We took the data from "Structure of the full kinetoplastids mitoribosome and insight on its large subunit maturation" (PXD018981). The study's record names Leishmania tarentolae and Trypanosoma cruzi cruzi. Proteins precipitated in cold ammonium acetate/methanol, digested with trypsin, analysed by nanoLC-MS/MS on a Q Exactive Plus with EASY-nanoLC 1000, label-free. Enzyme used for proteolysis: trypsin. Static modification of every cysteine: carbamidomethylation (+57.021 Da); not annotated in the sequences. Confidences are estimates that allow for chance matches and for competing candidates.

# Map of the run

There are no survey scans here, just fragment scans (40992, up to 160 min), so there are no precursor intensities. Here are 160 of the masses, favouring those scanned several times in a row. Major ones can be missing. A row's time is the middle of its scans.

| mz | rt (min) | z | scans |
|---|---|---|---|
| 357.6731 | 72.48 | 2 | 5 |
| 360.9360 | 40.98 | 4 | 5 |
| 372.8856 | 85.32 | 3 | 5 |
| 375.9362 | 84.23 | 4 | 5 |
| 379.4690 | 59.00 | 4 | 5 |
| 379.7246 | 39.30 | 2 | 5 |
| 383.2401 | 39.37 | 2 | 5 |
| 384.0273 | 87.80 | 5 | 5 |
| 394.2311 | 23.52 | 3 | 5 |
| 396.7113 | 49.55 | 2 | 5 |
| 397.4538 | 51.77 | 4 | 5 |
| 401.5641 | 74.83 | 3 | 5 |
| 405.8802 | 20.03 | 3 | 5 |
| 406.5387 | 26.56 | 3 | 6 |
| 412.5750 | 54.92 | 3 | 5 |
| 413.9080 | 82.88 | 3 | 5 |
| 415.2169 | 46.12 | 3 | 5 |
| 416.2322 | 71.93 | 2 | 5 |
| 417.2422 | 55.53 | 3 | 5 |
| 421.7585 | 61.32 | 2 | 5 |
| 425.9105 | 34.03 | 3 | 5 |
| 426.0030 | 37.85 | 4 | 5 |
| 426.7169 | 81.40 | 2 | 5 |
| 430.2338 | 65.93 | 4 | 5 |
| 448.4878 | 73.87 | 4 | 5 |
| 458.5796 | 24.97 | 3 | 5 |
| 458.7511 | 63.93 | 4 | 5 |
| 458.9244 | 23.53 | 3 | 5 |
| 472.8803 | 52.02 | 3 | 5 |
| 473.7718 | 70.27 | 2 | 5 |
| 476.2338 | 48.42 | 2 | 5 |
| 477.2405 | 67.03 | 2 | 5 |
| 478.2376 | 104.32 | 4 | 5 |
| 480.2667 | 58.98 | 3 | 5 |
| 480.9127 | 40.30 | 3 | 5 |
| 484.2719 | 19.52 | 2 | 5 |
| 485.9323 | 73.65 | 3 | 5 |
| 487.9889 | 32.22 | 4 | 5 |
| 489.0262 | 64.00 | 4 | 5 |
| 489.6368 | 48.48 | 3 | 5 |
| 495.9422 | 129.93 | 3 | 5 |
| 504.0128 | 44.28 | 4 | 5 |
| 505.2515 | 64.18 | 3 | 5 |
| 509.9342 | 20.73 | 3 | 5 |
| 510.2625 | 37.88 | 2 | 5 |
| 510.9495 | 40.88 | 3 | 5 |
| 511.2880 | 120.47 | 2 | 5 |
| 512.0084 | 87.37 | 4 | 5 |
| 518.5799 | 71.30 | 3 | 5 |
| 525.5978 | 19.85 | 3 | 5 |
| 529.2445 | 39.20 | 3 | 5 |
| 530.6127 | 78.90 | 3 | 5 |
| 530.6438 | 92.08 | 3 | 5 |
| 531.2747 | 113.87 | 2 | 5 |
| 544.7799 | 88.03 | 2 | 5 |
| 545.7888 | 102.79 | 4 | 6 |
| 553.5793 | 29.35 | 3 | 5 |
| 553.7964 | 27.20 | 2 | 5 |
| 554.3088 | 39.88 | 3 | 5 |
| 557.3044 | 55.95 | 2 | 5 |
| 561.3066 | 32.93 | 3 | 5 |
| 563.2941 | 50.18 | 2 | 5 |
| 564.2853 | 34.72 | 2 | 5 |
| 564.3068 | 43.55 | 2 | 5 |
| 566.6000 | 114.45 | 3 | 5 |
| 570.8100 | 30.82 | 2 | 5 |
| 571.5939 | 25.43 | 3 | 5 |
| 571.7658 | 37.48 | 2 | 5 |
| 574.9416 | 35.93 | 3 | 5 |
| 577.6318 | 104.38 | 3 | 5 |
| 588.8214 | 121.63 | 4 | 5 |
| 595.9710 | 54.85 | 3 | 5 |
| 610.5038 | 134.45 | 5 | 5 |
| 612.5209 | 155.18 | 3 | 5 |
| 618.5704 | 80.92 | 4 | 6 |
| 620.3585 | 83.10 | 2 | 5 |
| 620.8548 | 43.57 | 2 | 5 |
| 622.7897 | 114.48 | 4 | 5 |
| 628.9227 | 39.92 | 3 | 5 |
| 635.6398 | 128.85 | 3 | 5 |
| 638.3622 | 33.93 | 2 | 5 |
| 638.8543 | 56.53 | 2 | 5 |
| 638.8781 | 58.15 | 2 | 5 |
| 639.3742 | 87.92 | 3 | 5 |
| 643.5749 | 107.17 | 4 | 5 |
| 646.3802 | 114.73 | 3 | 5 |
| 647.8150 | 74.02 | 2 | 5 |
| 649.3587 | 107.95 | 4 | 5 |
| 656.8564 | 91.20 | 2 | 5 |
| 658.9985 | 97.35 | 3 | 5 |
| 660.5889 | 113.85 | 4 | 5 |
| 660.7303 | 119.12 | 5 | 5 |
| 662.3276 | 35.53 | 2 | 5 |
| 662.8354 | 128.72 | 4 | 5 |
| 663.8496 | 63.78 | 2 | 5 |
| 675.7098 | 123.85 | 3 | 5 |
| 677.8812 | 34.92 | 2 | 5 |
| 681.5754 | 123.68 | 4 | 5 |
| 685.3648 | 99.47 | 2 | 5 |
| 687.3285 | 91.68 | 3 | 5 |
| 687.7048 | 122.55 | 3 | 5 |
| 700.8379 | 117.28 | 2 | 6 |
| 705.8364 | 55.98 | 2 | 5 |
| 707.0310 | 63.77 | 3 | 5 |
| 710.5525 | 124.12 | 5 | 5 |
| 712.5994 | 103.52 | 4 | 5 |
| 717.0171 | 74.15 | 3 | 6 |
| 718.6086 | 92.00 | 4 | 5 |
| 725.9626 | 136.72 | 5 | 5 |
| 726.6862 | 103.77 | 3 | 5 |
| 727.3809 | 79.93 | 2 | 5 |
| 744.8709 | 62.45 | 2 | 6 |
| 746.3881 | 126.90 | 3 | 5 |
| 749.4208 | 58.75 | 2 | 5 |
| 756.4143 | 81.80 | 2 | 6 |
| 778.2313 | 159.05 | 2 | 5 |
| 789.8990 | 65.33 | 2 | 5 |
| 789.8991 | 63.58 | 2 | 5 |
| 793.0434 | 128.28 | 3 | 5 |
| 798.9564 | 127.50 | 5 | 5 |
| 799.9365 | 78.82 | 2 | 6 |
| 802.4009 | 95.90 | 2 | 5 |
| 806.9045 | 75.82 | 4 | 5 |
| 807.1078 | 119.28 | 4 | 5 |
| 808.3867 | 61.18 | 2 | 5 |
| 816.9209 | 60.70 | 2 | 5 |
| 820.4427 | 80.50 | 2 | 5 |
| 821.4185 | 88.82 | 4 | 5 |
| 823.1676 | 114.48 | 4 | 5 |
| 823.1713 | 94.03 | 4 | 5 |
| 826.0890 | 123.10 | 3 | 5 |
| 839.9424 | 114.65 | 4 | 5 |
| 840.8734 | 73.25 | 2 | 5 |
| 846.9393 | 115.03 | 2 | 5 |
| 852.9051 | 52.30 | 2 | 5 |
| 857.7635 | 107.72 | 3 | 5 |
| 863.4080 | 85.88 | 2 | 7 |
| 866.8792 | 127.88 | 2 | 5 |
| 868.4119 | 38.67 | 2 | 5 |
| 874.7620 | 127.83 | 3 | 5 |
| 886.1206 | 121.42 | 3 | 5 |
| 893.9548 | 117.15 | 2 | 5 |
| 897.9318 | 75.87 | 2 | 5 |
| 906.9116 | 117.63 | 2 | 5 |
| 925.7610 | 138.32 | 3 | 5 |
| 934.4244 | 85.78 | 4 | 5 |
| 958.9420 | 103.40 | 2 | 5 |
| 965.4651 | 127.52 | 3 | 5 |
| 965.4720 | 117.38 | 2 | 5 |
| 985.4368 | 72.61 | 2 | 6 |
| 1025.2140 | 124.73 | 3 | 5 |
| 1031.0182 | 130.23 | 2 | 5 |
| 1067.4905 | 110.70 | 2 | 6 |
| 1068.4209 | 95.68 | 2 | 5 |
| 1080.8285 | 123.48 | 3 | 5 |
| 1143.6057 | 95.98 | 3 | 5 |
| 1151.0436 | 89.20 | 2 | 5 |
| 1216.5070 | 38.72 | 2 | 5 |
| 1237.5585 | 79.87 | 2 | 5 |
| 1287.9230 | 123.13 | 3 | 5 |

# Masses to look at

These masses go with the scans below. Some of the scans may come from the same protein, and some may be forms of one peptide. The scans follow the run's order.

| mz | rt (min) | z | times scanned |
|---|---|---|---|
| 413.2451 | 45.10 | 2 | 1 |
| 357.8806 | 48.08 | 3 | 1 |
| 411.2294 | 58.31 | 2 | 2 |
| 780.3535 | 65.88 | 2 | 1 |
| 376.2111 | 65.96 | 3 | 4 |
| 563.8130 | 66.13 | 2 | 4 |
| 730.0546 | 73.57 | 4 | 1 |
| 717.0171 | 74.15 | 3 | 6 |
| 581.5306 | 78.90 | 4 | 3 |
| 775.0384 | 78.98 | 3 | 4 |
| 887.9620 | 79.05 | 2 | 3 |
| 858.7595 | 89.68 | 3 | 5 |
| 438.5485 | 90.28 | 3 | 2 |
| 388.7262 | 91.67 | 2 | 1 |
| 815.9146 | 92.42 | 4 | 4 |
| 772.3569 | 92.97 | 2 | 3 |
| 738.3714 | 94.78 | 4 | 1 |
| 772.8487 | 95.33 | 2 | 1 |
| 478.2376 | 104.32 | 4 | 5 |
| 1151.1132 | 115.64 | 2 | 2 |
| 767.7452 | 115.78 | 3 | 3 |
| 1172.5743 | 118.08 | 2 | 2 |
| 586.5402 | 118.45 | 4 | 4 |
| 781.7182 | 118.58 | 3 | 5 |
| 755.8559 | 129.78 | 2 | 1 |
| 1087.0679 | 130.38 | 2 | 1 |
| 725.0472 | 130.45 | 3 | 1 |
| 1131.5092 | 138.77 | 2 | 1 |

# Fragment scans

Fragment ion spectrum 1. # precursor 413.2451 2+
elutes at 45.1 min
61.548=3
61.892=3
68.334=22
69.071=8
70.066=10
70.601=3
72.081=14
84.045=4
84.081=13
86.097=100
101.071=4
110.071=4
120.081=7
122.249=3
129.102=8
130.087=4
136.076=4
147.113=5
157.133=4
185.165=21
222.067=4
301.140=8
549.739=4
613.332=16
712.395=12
Fragment matches: 72.081 (Imm-V) | 84.045 (Imm-E-18) | 84.081 (Imm-K-17) | 86.097 (Imm-L/I) | 110.071 (Imm-H) | 129.102 (y1-18) | 130.087 (y1-17) | 147.113 (y1) | 185.165 (a2) | 613.332 (y5) | 712.395 (y6)
Ranking:
#1 LVHEISK - 60%
#2 another sequence or form - 40%
Protein: Putative syntaxin binding protein (C4B63_11g188, A0A2V2VSH0, Trypanosoma cruzi), if the peptide is right

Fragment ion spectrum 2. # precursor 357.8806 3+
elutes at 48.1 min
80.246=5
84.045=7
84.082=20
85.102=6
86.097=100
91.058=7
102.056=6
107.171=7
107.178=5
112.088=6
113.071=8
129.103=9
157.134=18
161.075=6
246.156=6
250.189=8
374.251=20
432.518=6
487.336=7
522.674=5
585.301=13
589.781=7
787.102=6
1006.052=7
Fragment matches: 84.045 (Imm-E-18) | 84.082 (Imm-K-17) | 86.097 (Imm-L/I) | 102.056 (Imm-E) | 112.088 (Imm-R-17) | 374.251 (y3) | 487.336 (y4) | 585.301 (b5)
Ranking:
#1 REAVEIAKR - 90%
Protein: Putative retrotransposon hot spot protein (RHS) (C4B63_43g79, A0A2V2V7C7, Trypanosoma cruzi)

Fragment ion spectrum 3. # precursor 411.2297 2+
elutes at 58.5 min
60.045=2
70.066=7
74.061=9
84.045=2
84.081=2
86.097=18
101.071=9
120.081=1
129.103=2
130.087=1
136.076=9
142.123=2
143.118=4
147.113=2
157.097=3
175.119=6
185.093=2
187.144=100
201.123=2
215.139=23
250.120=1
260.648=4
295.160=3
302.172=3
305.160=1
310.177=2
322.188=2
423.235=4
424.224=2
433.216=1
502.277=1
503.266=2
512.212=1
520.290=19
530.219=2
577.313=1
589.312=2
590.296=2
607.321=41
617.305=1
Fragment matches: 60.045 (Imm-S) | 70.066 (Imm-P) | 74.061 (a1) | 86.097 (Imm-L/I) | 120.081 (Imm-F) | 157.097 (int(SP-28)) | 175.119 (y1) | 185.093 (int(SP)) | 187.144 (a2) | 201.123 (int(LS)) | 215.139 (b2) | 260.648 (y4^2+) | 295.160 (y5-18^2+) | 302.172 (b3) | 305.160 (y2-17) | 322.188 (y2) | 423.235 (y3) | 502.277 (y4-18) | 503.266 (y4-17) | 520.290 (y4) | 589.312 (y5-18) | 590.296 (y5-17) | 607.321 (y5)
Ranking:
#1 TLSPTFR - 99%
Protein: Uncharacterized protein (LtaPh_3634500, A0A640KUI5)

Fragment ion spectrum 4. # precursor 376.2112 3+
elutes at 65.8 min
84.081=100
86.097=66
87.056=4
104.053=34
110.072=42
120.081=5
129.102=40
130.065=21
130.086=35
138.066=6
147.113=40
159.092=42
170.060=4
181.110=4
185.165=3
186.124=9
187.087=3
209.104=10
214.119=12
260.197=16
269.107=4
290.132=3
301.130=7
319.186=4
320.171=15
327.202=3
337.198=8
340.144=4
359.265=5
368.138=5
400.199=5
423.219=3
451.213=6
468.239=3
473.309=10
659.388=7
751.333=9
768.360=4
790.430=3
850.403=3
Fragment matches: 84.081 (Imm-K-17) | 86.097 (Imm-L/I) | 87.056 (Imm-N) | 104.053 (Imm-M) | 110.072 (Imm-H) | 129.102 (y1-18) | 130.086 (y1-17) | 147.113 (y1) | 159.092 (Imm-W) | 181.110 (int(AH-28)) | 186.124 (int(NV-28)) | 209.104 (int(AH)) | 214.119 (int(NV)) | 260.197 (y2) | 269.107 (int(HM)) | 301.130 (int(WN)) | 319.186 (b3-18) | 320.171 (b3-17) | 327.202 (int(NVI)) | 337.198 (b3) | 340.144 (int(AHM)) | 359.265 (y3) | 400.199 (int(WNV)) | 451.213 (b4-17) | 468.239 (b4) | 473.309 (y4) | 659.388 (y5) | 751.333 (b6-17) | 768.360 (b6) | 790.430 (y6) | 850.403 (b7-17)
Ranking:
#1 KAHMWNVIK - 99%
Protein: Uncharacterized protein (LtaPh_3634500, A0A640KUI5)

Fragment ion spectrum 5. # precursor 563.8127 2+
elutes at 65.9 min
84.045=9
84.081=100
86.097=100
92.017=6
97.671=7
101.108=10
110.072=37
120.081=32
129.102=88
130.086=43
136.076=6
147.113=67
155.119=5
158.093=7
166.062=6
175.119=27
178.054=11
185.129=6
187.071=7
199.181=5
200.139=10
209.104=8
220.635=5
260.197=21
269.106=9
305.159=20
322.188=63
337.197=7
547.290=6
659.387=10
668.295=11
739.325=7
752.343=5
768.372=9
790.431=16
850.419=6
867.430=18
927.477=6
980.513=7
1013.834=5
The same neutral mass as scan 4, in a different charge state and at about the same time. Recurring here: that scan's b3, y1, y2, y5 and y6.
Fragment matches: 84.081 (Imm-K-17) | 86.097 (Imm-L/I) | 101.108 (a1) | 110.072 (Imm-H) | 129.102 (y1-18) | 130.086 (y1-17) | 147.113 (y1) | 200.139 (b2) | 209.104 (int(AH)) | 260.197 (y2) | 269.106 (int(HM)) | 337.197 (b3) | 659.387 (y5) | 790.431 (y6) | 867.430 (b7) | 927.477 (y7) | 980.513 (b8)
Ranking:
#1 KAHMWNVIK - 99%
Protein: Uncharacterized protein (LtaPh_3634500, A0A640KUI5)

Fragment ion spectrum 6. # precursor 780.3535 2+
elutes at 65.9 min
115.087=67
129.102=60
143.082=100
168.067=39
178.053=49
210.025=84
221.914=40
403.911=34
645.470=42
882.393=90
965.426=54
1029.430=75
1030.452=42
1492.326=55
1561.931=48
Fragment matches: 115.087 (a2) | 143.082 (b2) | 882.393 (y7) | 965.426 (y8-64) | 1029.430 (y8)
Ranking:
#1 AASSTIM(ox)DEYVNSR - 60%
#2 another sequence or form - 40%
Protein: Uncharacterized protein (LtaPh_3634500, A0A640KUI5), if the peptide is right

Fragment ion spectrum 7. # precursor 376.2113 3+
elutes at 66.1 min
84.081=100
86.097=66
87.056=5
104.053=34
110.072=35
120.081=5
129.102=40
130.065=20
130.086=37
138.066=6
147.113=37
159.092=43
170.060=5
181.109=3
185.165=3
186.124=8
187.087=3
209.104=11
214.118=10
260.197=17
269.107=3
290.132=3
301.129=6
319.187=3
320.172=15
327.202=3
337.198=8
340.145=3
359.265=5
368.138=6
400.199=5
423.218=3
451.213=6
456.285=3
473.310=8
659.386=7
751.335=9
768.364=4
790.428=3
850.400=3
The same precursor as scan 4 and at about the same time. Shared peaks include that scan's b3, b6, y1, y2, y3, y4, y5 and y6.
Fragment matches: 84.081 (Imm-K-17) | 86.097 (Imm-L/I) | 87.056 (Imm-N) | 104.053 (Imm-M) | 110.072 (Imm-H) | 129.102 (y1-18) | 130.086 (y1-17) | 147.113 (y1) | 159.092 (Imm-W) | 181.109 (int(AH-28)) | 186.124 (int(NV-28)) | 209.104 (int(AH)) | 214.118 (int(NV)) | 260.197 (y2) | 269.107 (int(HM)) | 301.129 (int(WN)) | 319.187 (b3-18) | 320.172 (b3-17) | 327.202 (int(NVI)) | 337.198 (b3) | 340.145 (int(AHM)) | 359.265 (y3) | 400.199 (int(WNV)) | 451.213 (b4-17) | 456.285 (y4-17) | 473.310 (y4) | 659.386 (y5) | 751.335 (b6-17) | 768.364 (b6) | 790.428 (y6) | 850.400 (b7-17)
Ranking:
#1 KAHMWNVIK - 99%
Protein: Uncharacterized protein (LtaPh_3634500, A0A640KUI5)

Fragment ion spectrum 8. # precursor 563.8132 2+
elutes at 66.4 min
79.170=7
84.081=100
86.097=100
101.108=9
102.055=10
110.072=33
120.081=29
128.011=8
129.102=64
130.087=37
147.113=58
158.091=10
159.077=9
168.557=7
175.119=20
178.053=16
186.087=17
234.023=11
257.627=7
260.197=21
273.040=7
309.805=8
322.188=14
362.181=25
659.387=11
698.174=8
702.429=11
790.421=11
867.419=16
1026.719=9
Same neutral mass as scan 4, at another charge. Shared peaks include scan 4's y1, y2, y5 and y6.
Fragment matches: 84.081 (Imm-K-17) | 86.097 (Imm-L/I) | 101.108 (a1) | 110.072 (Imm-H) | 129.102 (y1-18) | 130.087 (y1-17) | 147.113 (y1) | 260.197 (y2) | 659.387 (y5) | 790.421 (y6) | 867.419 (b7)
Ranking:
#1 KAHMWNVIK - 99%
Protein: Uncharacterized protein (LtaPh_3634500, A0A640KUI5)

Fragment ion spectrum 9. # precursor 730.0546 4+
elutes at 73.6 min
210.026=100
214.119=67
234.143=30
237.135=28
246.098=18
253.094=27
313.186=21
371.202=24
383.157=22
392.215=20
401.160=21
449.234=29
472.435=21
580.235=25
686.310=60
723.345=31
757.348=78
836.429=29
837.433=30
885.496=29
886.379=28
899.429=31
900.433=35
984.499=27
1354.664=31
Fragment matches: none
Ranking: not identified
Several fragments fit a peptide of similar m/z: NVVHDSALFPTEHDPETKPSHEHHR, charge 4, m/z 729.85; its peaks: 214.119 (b2) | 313.186 (b3) | 449.234 (y3) | 723.345 (b7) | 836.429 (b8) | 899.429 (y7) | 1354.664 (y11)

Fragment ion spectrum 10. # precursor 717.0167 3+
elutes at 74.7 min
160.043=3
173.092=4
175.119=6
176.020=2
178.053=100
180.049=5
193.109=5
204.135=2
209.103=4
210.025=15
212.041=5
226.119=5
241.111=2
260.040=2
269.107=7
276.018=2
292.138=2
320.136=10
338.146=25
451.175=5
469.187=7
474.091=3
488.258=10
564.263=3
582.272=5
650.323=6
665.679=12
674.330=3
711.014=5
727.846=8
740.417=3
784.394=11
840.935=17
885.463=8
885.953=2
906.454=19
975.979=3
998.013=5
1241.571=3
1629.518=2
Fragment matches: none
Ranking: unassigned

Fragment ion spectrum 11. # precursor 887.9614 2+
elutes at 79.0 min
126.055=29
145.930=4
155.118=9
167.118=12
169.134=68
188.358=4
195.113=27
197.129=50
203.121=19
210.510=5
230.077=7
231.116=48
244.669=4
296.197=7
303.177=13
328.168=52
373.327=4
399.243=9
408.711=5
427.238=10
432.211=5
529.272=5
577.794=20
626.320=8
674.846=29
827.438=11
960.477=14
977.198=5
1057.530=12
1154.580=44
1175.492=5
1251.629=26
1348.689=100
Fragment matches: 167.118 (int(PP-28)) | 169.134 (int(PV-28)) | 195.113 (int(PP)) | 197.129 (int(PV)) | 203.121 (a2) | 231.116 (b2) | 303.177 (y2) | 328.168 (b3) | 399.243 (a4) | 427.238 (b4) | 432.211 (y8^2+) | 529.272 (y10^2+) | 577.794 (y11^2+) | 626.320 (y12^2+) | 674.846 (y13^2+) | 960.477 (y9) | 1057.530 (y10) | 1154.580 (y11) | 1251.629 (y12) | 1348.689 (y13)
Ranking:
#1 VMPVPPPPPATTASEQR - 99%
Protein: Uncharacterized protein (LtaPh_3634500, A0A640KUI5)

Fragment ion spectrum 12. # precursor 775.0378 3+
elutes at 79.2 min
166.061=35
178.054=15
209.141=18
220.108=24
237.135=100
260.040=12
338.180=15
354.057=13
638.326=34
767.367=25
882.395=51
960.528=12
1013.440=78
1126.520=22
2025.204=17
Fragment matches: 209.141 (a2) | 237.135 (b2) | 338.180 (b3) | 638.326 (y5) | 767.367 (y6) | 882.395 (y7) | 1013.440 (y8) | 1126.520 (y9)
Ranking:
#1 VHTEQGKAASSTIMDEYVNSR - 90%
Protein: Uncharacterized protein (LtaPh_3634500, A0A640KUI5)

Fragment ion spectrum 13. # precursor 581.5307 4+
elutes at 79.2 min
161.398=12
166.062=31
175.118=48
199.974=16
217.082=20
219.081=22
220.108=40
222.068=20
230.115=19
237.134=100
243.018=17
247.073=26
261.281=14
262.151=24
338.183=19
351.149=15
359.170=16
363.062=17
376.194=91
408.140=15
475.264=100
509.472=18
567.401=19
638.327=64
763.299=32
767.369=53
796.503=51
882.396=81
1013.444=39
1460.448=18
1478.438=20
The same neutral mass as scan 12, at another charge and at about the same time. The peaks in common include that scan's b2, b3, y5, y6, y7 and y8.
Fragment matches: 175.118 (y1) | 219.081 (int(MD-28)) | 230.115 (int(AAS)) | 237.134 (b2) | 247.073 (int(MD)) | 262.151 (y2) | 338.183 (b3) | 359.170 (y3-17) | 376.194 (y3) | 408.140 (int(DEY)) | 475.264 (y4) | 638.327 (y5) | 767.369 (y6) | 882.396 (y7) | 1013.444 (y8)
Ranking:
#1 VHTEQGKAASSTIMDEYVNSR - 99%
Protein: Uncharacterized protein (LtaPh_3634500, A0A640KUI5)

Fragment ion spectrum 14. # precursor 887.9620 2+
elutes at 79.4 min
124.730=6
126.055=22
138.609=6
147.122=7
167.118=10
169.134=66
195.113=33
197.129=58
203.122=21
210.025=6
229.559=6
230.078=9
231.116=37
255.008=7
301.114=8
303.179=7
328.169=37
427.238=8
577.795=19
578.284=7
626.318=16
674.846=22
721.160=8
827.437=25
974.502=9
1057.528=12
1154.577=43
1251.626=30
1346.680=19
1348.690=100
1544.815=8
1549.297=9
Same precursor as scan 11 and at about the same time. The peaks in common include scan 11's y2, y10, y11, y11^2+, y12, y12^2+, y13 and y13^2+.
Fragment matches: 167.118 (int(PP-28)) | 169.134 (int(PV-28)) | 195.113 (int(PP)) | 197.129 (int(PV)) | 203.122 (a2) | 231.116 (b2) | 303.179 (y2) | 328.169 (b3) | 427.238 (b4) | 577.795 (y11^2+) | 626.318 (y12^2+) | 674.846 (y13^2+) | 1057.528 (y10) | 1154.577 (y11) | 1251.626 (y12) | 1348.690 (y13) | 1544.815 (y15)
Ranking:
#1 VMPVPPPPPATTASEQR - 90%
Protein: Uncharacterized protein (LtaPh_3634500, A0A640KUI5)
Likely also present: DNAEPTSSFPAPSAATGR, charge 2, m/z 888.41; its peaks: 230.078 (b2) | 301.114 (b3) | 827.437 (y9) | 974.502 (y10) | 1346.680 (y14)

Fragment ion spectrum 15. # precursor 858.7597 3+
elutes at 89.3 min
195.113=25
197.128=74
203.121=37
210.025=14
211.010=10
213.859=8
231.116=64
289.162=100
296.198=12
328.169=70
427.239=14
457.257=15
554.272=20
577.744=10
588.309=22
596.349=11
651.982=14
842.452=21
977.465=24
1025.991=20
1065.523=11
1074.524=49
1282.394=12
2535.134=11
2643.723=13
Relative to scan 14, the neutral mass is about 799.35 Da heavier. Shared peaks include that scan's b2, b3 and b4. Moved by the same mass, divided by the ion's charge: that scan's y11^2+ to 977.465 (y18^2+ here), y12^2+ to 1025.991 (y19^2+ here), y13^2+ to 1074.524 (y20^2+ here).
Fragment matches: 195.113 (int(PP)) | 197.128 (int(PV)) | 203.121 (a2) | 231.116 (b2) | 289.162 (y2) | 328.169 (b3) | 427.239 (b4) | 588.309 (y5) | 977.465 (y18^2+) | 1025.991 (y19^2+) | 1065.523 (y20-18^2+) | 1074.524 (y20^2+)
Ranking:
#1 VMPVPPPPPATTASEQRDDLADNR - 90%
Protein: Uncharacterized protein (LtaPh_3634500, A0A640KUI5)

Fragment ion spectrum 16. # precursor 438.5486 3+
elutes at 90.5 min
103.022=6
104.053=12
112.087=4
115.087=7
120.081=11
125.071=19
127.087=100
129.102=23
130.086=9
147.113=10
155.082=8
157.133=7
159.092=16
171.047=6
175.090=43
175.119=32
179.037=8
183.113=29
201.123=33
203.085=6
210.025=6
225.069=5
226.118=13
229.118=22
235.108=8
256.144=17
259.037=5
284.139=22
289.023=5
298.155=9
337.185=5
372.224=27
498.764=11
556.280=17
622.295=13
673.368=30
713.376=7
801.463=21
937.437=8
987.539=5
Fragment matches: none
Ranking: no peptide assigned

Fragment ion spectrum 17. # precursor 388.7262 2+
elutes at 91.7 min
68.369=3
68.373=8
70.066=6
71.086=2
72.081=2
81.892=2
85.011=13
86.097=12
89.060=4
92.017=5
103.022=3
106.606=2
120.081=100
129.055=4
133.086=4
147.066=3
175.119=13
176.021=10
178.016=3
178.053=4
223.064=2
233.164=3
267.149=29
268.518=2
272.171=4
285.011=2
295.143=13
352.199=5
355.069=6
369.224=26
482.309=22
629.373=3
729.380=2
Fragment matches: none
Ranking: not identified

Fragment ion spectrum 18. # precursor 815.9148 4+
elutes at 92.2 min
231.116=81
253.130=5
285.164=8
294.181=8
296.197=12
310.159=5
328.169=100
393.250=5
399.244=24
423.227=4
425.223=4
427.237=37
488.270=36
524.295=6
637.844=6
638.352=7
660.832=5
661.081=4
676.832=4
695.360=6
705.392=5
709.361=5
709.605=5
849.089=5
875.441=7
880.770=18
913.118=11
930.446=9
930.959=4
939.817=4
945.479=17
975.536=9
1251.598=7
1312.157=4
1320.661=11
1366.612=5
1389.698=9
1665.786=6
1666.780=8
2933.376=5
Compared with scan 15, the neutral mass is about 686.37 Da heavier. Recurring here: scan 15's b2, b3 and b4. Shifted by that mass, divided by the ion's charge: scan 15's y2 to 975.536 (y9 here), y18^2+ to 1320.661 (y25^2+ here).
Fragment matches: 231.116 (b2) | 294.181 (int(PVP)) | 310.159 (b3-18) | 328.169 (b3) | 399.244 (a4) | 425.223 (int(MPVP)) | 427.237 (b4) | 488.270 (y9^2+) | 524.295 (b5) | 637.844 (y12^2+) | 638.352 (y12^2+ iso1) | 695.360 (y13^2+) | 705.392 (y7) | 880.770 (y25^3+) | 913.118 (y26^3+) | 945.479 (y27^3+) | 975.536 (y9) | 1312.157 (y25-17^2+) | 1320.661 (y25^2+) | 1389.698 (y13)
Ranking:
#1 VMPVPPPPPATTASEQRDDLADNRGLSATTR - 90%
Protein: Uncharacterized protein (LtaPh_3634500, A0A640KUI5)

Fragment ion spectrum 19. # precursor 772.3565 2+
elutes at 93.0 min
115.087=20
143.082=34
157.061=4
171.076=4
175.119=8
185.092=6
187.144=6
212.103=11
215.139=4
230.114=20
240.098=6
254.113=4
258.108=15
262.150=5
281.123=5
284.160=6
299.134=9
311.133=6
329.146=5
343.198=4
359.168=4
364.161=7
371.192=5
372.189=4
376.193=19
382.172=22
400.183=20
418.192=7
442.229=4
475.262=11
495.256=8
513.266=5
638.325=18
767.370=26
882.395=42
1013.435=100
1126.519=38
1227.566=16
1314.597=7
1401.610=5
Against scan 12, this peptide measures about 779.39 Da lighter. Shared peaks include that scan's y5, y6, y7, y8 and y9.
Fragment matches: 115.087 (a2) | 143.082 (b2) | 175.119 (y1) | 187.144 (int(TI-28)) | 212.103 (b3-18) | 215.139 (int(TI)) | 230.114 (b3) | 262.150 (y2) | 299.134 (b4-18) | 359.168 (y3-17) | 376.193 (y3) | 400.183 (b5-18) | 418.192 (b5) | 475.262 (y4) | 513.266 (b6-18) | 638.325 (y5) | 767.370 (y6) | 882.395 (y7) | 1013.435 (y8) | 1126.519 (y9) | 1227.566 (y10) | 1314.597 (y11)
Ranking:
#1 AASSTIMDEYVNSR - 99%
Protein: Uncharacterized protein (LtaPh_3634500, A0A640KUI5)

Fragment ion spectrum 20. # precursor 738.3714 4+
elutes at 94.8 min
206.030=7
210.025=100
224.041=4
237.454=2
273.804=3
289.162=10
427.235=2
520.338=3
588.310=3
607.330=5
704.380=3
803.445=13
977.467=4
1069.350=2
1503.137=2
Compared with scan 15, the neutral mass is about 376.20 Da heavier. Recurring here: scan 15's y2, y5 and y18^2+. Moved by the same mass: scan 15's b2 to 607.330 (b5 here), b3 to 704.380 (b6 here), b4 to 803.445 (b7 here).
Fragment matches: 289.162 (y2) | 427.235 (int(VMPV)) | 588.310 (y5) | 607.330 (b5) | 704.380 (b6) | 803.445 (b7) | 977.467 (y18^2+)
Ranking:
#1 TFKVMPVPPPPPATTASEQRDDLADNR - 60%
#2 another sequence or form - 40%
Protein: Uncharacterized protein (LtaPh_3634500, A0A640KUI5), if the peptide is right

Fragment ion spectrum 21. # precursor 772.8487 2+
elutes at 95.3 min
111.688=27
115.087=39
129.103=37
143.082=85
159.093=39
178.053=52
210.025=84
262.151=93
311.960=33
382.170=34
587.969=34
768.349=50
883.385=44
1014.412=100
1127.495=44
Relative to scan 19, the neutral mass is about 0.98 Da heavier. The peaks in common include scan 19's b2 and y2. Moved by the same mass: scan 19's y6 to 768.349, y7 to 883.385, y8 to 1014.412, y9 to 1127.495.
Fragment matches: 115.087 (a2) | 143.082 (b2) | 262.151 (y2) | 768.349 (y6) | 883.385 (y7) | 1014.412 (y8) | 1127.495 (y9)
Ranking:
#1 AASSTIMDEYVN(deam)SR - 90%
Protein: Uncharacterized protein (LtaPh_3634500, A0A640KUI5)

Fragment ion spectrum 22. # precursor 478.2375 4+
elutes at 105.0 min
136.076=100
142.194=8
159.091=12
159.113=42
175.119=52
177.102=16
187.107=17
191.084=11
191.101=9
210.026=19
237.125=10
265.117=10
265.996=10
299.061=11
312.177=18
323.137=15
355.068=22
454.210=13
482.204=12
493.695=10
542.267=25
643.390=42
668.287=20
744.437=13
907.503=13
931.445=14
Fragment matches: 136.076 (Imm-Y) | 159.113 (int(SV-28)) | 175.119 (y1) | 187.107 (int(SV)) | 237.125 (int(YT-28)) | 265.117 (int(YT)) | 454.210 (a5) | 482.204 (b5) | 643.390 (y5) | 668.287 (b7-18) | 744.437 (y6) | 907.503 (y7)
Ranking:
#1 YGFGGFGMSVYTPKKDR - 90%
Protein: Uncharacterized protein (LtaPh_3634500, A0A640KUI5)

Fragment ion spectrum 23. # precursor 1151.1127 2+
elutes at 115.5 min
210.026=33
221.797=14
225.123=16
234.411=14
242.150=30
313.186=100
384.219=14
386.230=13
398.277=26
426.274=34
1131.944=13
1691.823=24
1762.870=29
Fragment matches: 225.123 (b2-17) | 242.150 (b2) | 313.186 (b3) | 398.277 (a4) | 426.274 (b4) | 1691.823 (y14) | 1762.870 (y15)
Ranking:
#1 IQAIIADNTIENTSLSQWRK - 90%
Protein: Uncharacterized protein (LtaPh_3634500, A0A640KUI5)

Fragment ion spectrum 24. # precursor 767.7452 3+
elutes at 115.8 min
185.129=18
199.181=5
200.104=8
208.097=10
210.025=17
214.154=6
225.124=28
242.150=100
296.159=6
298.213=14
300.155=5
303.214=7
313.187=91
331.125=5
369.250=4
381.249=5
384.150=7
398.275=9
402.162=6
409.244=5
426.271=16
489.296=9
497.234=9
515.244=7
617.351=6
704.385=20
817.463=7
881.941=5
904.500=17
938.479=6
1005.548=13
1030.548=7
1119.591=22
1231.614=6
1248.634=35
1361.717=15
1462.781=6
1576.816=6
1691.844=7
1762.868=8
Same neutral mass as scan 23, in a different charge state and at about the same time. Shared peaks include that scan's b2, b3, b4, y14 and y15.
Fragment matches: 185.129 (int(AI)) | 200.104 (int(QA)) | 214.154 (a2) | 225.124 (b2-17) | 242.150 (b2) | 296.159 (b3-17) | 298.213 (int(AII)) | 300.155 (int(IAD)) | 303.214 (y2) | 313.187 (b3) | 331.125 (int(DNT)) | 369.250 (int(AIIA)) | 398.275 (a4) | 402.162 (int(ADNT)) | 426.271 (b4) | 489.296 (y3) | 617.351 (y4) | 704.385 (y5) | 817.463 (y6) | 881.941 (y15^2+) | 904.500 (y7) | 938.479 (y16^2+) | 1005.548 (y8) | 1030.548 (y18^2+) | 1119.591 (y9) | 1231.614 (y10-17) | 1248.634 (y10) | 1361.717 (y11) | 1576.816 (y13) | 1691.844 (y14) | 1762.868 (y15)
Ranking:
#1 IQAIIADNTIENTSLSQWRK - 99%
Protein: Uncharacterized protein (LtaPh_3634500, A0A640KUI5)

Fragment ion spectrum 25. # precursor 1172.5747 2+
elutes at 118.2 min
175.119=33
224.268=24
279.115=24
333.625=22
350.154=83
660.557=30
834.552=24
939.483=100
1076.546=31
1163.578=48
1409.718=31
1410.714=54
Fragment matches: 175.119 (y1) | 279.115 (b2) | 350.154 (b3) | 939.483 (y8) | 1076.546 (y9) | 1163.578 (y10) | 1409.718 (y12) | 1410.714 (y12 iso1)
Ranking:
#1 MFALEDGGIFVSHPSHAQIMR with an M+1 precursor - 90%
Protein: Uncharacterized protein (LtaPh_3634500, A0A640KUI5)

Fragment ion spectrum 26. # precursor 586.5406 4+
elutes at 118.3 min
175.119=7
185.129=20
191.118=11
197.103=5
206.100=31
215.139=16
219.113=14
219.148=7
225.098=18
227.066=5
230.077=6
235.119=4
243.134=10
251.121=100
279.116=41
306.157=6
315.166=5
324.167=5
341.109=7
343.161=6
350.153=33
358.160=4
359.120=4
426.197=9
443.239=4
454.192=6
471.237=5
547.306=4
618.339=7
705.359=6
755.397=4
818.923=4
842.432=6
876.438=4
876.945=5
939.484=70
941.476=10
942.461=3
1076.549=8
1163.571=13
Fragment matches: 175.119 (y1) | 185.129 (int(AL)) | 191.118 (int(FA-28)) | 197.103 (int(SH-28)) | 215.139 (int(LE-28)) | 219.113 (int(FA)) | 225.098 (int(SH)) | 230.077 (int(DGG)) | 235.119 (int(HP)) | 243.134 (int(LE)) | 251.121 (a2) | 279.116 (b2) | 306.157 (y2) | 324.167 (int(VSH)) | 343.161 (int(DGGI)) | 350.153 (b3) | 358.160 (int(LED)) | 359.120 (int(EDGG)) | 471.237 (int(FVSH)) | 547.306 (y4) | 618.339 (y5) | 705.359 (y12^2+) | 755.397 (y6) | 818.923 (y15^2+) | 842.432 (y7) | 876.438 (y16^2+) | 876.945 (y16^2+ iso1) | 939.484 (y8) | 1076.549 (y9) | 1163.571 (y10)
Ranking:
#1 MFALEDGGIFVSHPSHAQIMR - 99%
Protein: Uncharacterized protein (LtaPh_3634500, A0A640KUI5)

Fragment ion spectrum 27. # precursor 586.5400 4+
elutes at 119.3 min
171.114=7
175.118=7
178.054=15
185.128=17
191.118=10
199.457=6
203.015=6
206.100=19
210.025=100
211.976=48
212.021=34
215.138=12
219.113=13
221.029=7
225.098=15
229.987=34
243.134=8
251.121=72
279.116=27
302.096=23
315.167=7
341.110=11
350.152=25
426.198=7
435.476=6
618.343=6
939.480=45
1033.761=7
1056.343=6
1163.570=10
Same precursor as scan 26. The peaks in common include that scan's b2, b3, y1, y5, y8 and y10.
Fragment matches: 175.118 (y1) | 251.121 (a2) | 279.116 (b2) | 302.096 (int(EDG)) | 350.152 (b3) | 618.343 (y5) | 939.480 (y8) | 1163.570 (y10)
Ranking:
#1 MFALEDGGIFVSHPSHAQIMR - 90%
Protein: Uncharacterized protein (LtaPh_3634500, A0A640KUI5)

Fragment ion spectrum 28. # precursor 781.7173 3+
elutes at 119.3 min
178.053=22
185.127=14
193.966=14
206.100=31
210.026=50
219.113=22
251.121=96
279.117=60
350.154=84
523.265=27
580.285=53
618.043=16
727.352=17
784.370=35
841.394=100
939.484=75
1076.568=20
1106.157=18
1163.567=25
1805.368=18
Same neutral mass as scan 27, in a different charge state and at about the same time. Shared peaks include that scan's b2, b3, y8 and y10.
Fragment matches: 185.127 (int(AL)) | 219.113 (int(FA)) | 251.121 (a2) | 279.117 (b2) | 350.154 (b3) | 939.484 (y8) | 1163.567 (y10)
Ranking:
#1 MFALEDGGIFVSHPSHAQIMR - 60%
#2 another sequence or form - 40%
Protein: Uncharacterized protein (LtaPh_3634500, A0A640KUI5), if the peptide is right

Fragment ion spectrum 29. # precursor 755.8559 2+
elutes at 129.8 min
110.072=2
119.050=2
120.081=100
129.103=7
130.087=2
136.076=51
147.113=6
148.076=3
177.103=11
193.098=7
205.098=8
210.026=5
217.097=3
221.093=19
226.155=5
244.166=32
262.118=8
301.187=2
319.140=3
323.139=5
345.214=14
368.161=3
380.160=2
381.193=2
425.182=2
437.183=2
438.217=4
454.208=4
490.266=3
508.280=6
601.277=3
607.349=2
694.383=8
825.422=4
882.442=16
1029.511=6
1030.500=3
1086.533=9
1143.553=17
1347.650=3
Relative to scan 22, this peptide measures about 399.22 Da lighter. Shifted by that mass: that scan's y5 to 244.166 (y2 here), y6 to 345.214 (y3 here), y7 to 508.280 (y4 here).
Fragment matches: 120.081 (Imm-F) | 129.103 (y1-18) | 130.087 (y1-17) | 136.076 (Imm-Y) | 147.113 (y1) | 177.103 (int(GF-28)) | 193.098 (a2) | 205.098 (int(GF)) | 221.093 (b2) | 226.155 (y2-18) | 244.166 (y2) | 262.118 (int(GFG)) | 319.140 (int(GFGG)) | 345.214 (y3) | 368.161 (b3) | 425.182 (b4) | 490.266 (y4-18) | 508.280 (y4) | 607.349 (y5) | 694.383 (y6) | 825.422 (y7) | 882.442 (y8) | 1029.511 (y9) | 1086.533 (y10) | 1143.553 (y11) | 1347.650 (y13)
Ranking:
#1 YGFGGFGMSVYTPK - 99%
Protein: Uncharacterized protein (LtaPh_3634500, A0A640KUI5)

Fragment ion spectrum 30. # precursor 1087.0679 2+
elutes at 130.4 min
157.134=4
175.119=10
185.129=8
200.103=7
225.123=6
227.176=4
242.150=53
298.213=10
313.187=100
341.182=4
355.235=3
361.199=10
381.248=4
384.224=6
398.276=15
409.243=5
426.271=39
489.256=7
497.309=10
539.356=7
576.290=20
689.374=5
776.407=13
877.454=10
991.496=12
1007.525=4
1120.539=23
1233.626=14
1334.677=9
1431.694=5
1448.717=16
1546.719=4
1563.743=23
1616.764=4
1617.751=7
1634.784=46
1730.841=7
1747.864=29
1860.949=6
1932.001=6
Against scan 23, this peptide measures about 128.09 Da lighter. Shared peaks include scan 23's b2, b3 and b4. Moved by the same mass: scan 23's y14 to 1563.743 (y13 here), y15 to 1634.784 (y14 here).
Fragment matches: 157.134 (int(AI-28)) | 175.119 (y1) | 185.129 (int(AI)) | 200.103 (int(QA)) | 225.123 (b2-17) | 227.176 (int(II)) | 242.150 (b2) | 298.213 (int(AII)) | 313.187 (b3) | 361.199 (y2) | 398.276 (a4) | 409.243 (b4-17) | 426.271 (b4) | 489.256 (y3) | 539.356 (b5) | 576.290 (y4) | 689.374 (y5) | 776.407 (y6) | 877.454 (y7) | 991.496 (y8) | 1120.539 (y9) | 1233.626 (y10) | 1334.677 (y11) | 1431.694 (y12-17) | 1448.717 (y12) | 1546.719 (y13-17) | 1563.743 (y13) | 1616.764 (y14-18) | 1617.751 (y14-17) | 1634.784 (y14) | 1730.841 (y15-17) | 1747.864 (y15) | 1860.949 (y16) | 1932.001 (y17)
Ranking:
#1 IQAIIADNTIENTSLSQWR - 99%
Protein: Uncharacterized protein (LtaPh_3634500, A0A640KUI5)

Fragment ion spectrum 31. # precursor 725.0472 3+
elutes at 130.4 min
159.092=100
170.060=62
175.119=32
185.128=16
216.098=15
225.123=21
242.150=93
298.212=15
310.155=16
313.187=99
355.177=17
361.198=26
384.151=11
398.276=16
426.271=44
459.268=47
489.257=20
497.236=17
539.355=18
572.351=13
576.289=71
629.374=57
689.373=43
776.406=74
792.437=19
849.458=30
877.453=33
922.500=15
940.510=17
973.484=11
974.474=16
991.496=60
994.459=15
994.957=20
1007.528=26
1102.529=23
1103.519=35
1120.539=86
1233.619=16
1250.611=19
Same neutral mass as scan 30, in a different charge state and at about the same time. The peaks in common include scan 30's y3, y4, y5, y6, y7, y8, y9 and y10.
Fragment matches: 159.092 (Imm-W) | 175.119 (y1) | 185.128 (int(AI)) | 216.098 (int(NT)) | 225.123 (b2-17) | 242.150 (b2) | 298.212 (int(AII)) | 313.187 (b3) | 361.198 (y2) | 398.276 (a4) | 426.271 (b4) | 489.257 (y3) | 539.355 (b5) | 576.289 (y4) | 689.373 (y5) | 776.406 (y6) | 877.453 (y7) | 922.500 (b9-18) | 940.510 (b9) | 973.484 (y8-18) | 974.474 (y8-17) | 991.496 (y8) | 1102.529 (y9-18) | 1103.519 (y9-17) | 1120.539 (y9) | 1233.619 (y10)
Ranking:
#1 IQAIIADNTIENTSLSQWR - 99%
Protein: Uncharacterized protein (LtaPh_3634500, A0A640KUI5)
Likely also present: WPAWMDHGADGTGYGIGLNR, charge 3, m/z 725.33; its peaks: 355.177 (b3) | 459.268 (y4) | 572.351 (y5) | 629.374 (y6) | 792.437 (y7) | 849.458 (y8) | 1007.528 (y10) | 1250.611 (y13)

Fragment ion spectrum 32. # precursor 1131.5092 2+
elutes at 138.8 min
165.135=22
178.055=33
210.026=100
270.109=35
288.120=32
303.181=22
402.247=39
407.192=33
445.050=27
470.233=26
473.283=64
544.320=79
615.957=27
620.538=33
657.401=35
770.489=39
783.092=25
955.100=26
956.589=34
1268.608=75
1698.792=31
Fragment matches: none
Ranking: unidentified

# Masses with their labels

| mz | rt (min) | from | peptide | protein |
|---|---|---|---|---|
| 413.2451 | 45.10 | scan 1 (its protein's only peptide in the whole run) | LVHEISK (uncertain) | Putative syntaxin binding protein (A0A2V2VSH0), if the peptide is right (rests on one peptide) |
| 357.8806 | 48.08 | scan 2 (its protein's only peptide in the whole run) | REAVEIAKR | Putative retrotransposon hot spot protein (RHS) (A0A2V2V7C7) (rests on one peptide) |
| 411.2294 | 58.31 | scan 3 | TLSPTFR | Uncharacterized protein (A0A640KUI5) |
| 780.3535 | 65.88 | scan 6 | AASSTIM(ox)DEYVNSR (uncertain) | Uncharacterized protein (A0A640KUI5), if the peptide is right |
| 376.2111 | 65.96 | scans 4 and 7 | KAHMWNVIK | Uncharacterized protein (A0A640KUI5) |
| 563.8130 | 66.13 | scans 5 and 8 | KAHMWNVIK | Uncharacterized protein (A0A640KUI5) |
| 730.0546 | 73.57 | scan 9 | unknown | - |
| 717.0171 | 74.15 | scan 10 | unknown | - |
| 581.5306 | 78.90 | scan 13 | VHTEQGKAASSTIMDEYVNSR | Uncharacterized protein (A0A640KUI5) |
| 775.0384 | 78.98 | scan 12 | VHTEQGKAASSTIMDEYVNSR | Uncharacterized protein (A0A640KUI5) |
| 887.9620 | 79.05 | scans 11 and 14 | VMPVPPPPPATTASEQR | Uncharacterized protein (A0A640KUI5) |
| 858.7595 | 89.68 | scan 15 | VMPVPPPPPATTASEQRDDLADNR | Uncharacterized protein (A0A640KUI5) |
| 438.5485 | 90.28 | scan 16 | unknown | - |
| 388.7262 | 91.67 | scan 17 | unknown | - |
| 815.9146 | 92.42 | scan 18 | VMPVPPPPPATTASEQRDDLADNRGLSATTR | Uncharacterized protein (A0A640KUI5) |
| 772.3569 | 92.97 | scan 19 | AASSTIMDEYVNSR | Uncharacterized protein (A0A640KUI5) |
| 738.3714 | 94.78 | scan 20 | TFKVMPVPPPPPATTASEQRDDLADNR (uncertain) | Uncharacterized protein (A0A640KUI5), if the peptide is right |
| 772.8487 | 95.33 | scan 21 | AASSTIMDEYVN(deam)SR | Uncharacterized protein (A0A640KUI5) |
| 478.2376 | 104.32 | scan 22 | YGFGGFGMSVYTPKKDR | Uncharacterized protein (A0A640KUI5) |
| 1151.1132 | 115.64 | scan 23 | IQAIIADNTIENTSLSQWRK | Uncharacterized protein (A0A640KUI5) |
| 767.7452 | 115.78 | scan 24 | IQAIIADNTIENTSLSQWRK | Uncharacterized protein (A0A640KUI5) |
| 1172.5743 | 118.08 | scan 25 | MFALEDGGIFVSHPSHAQIMR with an M+1 precursor | Uncharacterized protein (A0A640KUI5) |
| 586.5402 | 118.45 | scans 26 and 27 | MFALEDGGIFVSHPSHAQIMR | Uncharacterized protein (A0A640KUI5) |
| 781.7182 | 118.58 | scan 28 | MFALEDGGIFVSHPSHAQIMR (uncertain) | Uncharacterized protein (A0A640KUI5), if the peptide is right |
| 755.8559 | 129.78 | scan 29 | YGFGGFGMSVYTPK | Uncharacterized protein (A0A640KUI5) |
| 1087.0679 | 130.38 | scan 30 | IQAIIADNTIENTSLSQWR | Uncharacterized protein (A0A640KUI5) |
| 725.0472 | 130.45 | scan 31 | IQAIIADNTIENTSLSQWR | Uncharacterized protein (A0A640KUI5) |
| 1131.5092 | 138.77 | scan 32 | unknown | - |

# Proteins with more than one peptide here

- Scans 3, 4, 5, 7, 8, 11, 12, 13, 14, 15, 18, 19, 21, 22, 23, 24, 25, 26, 27, 29, 30 and 31: 12 peptides of Uncharacterized protein (LtaPh_3634500, A0A640KUI5). These scans cover residues 39-55, 59-117 and 122-170 of its 195 residues. Scans 6, 20 and 28 may belong here too.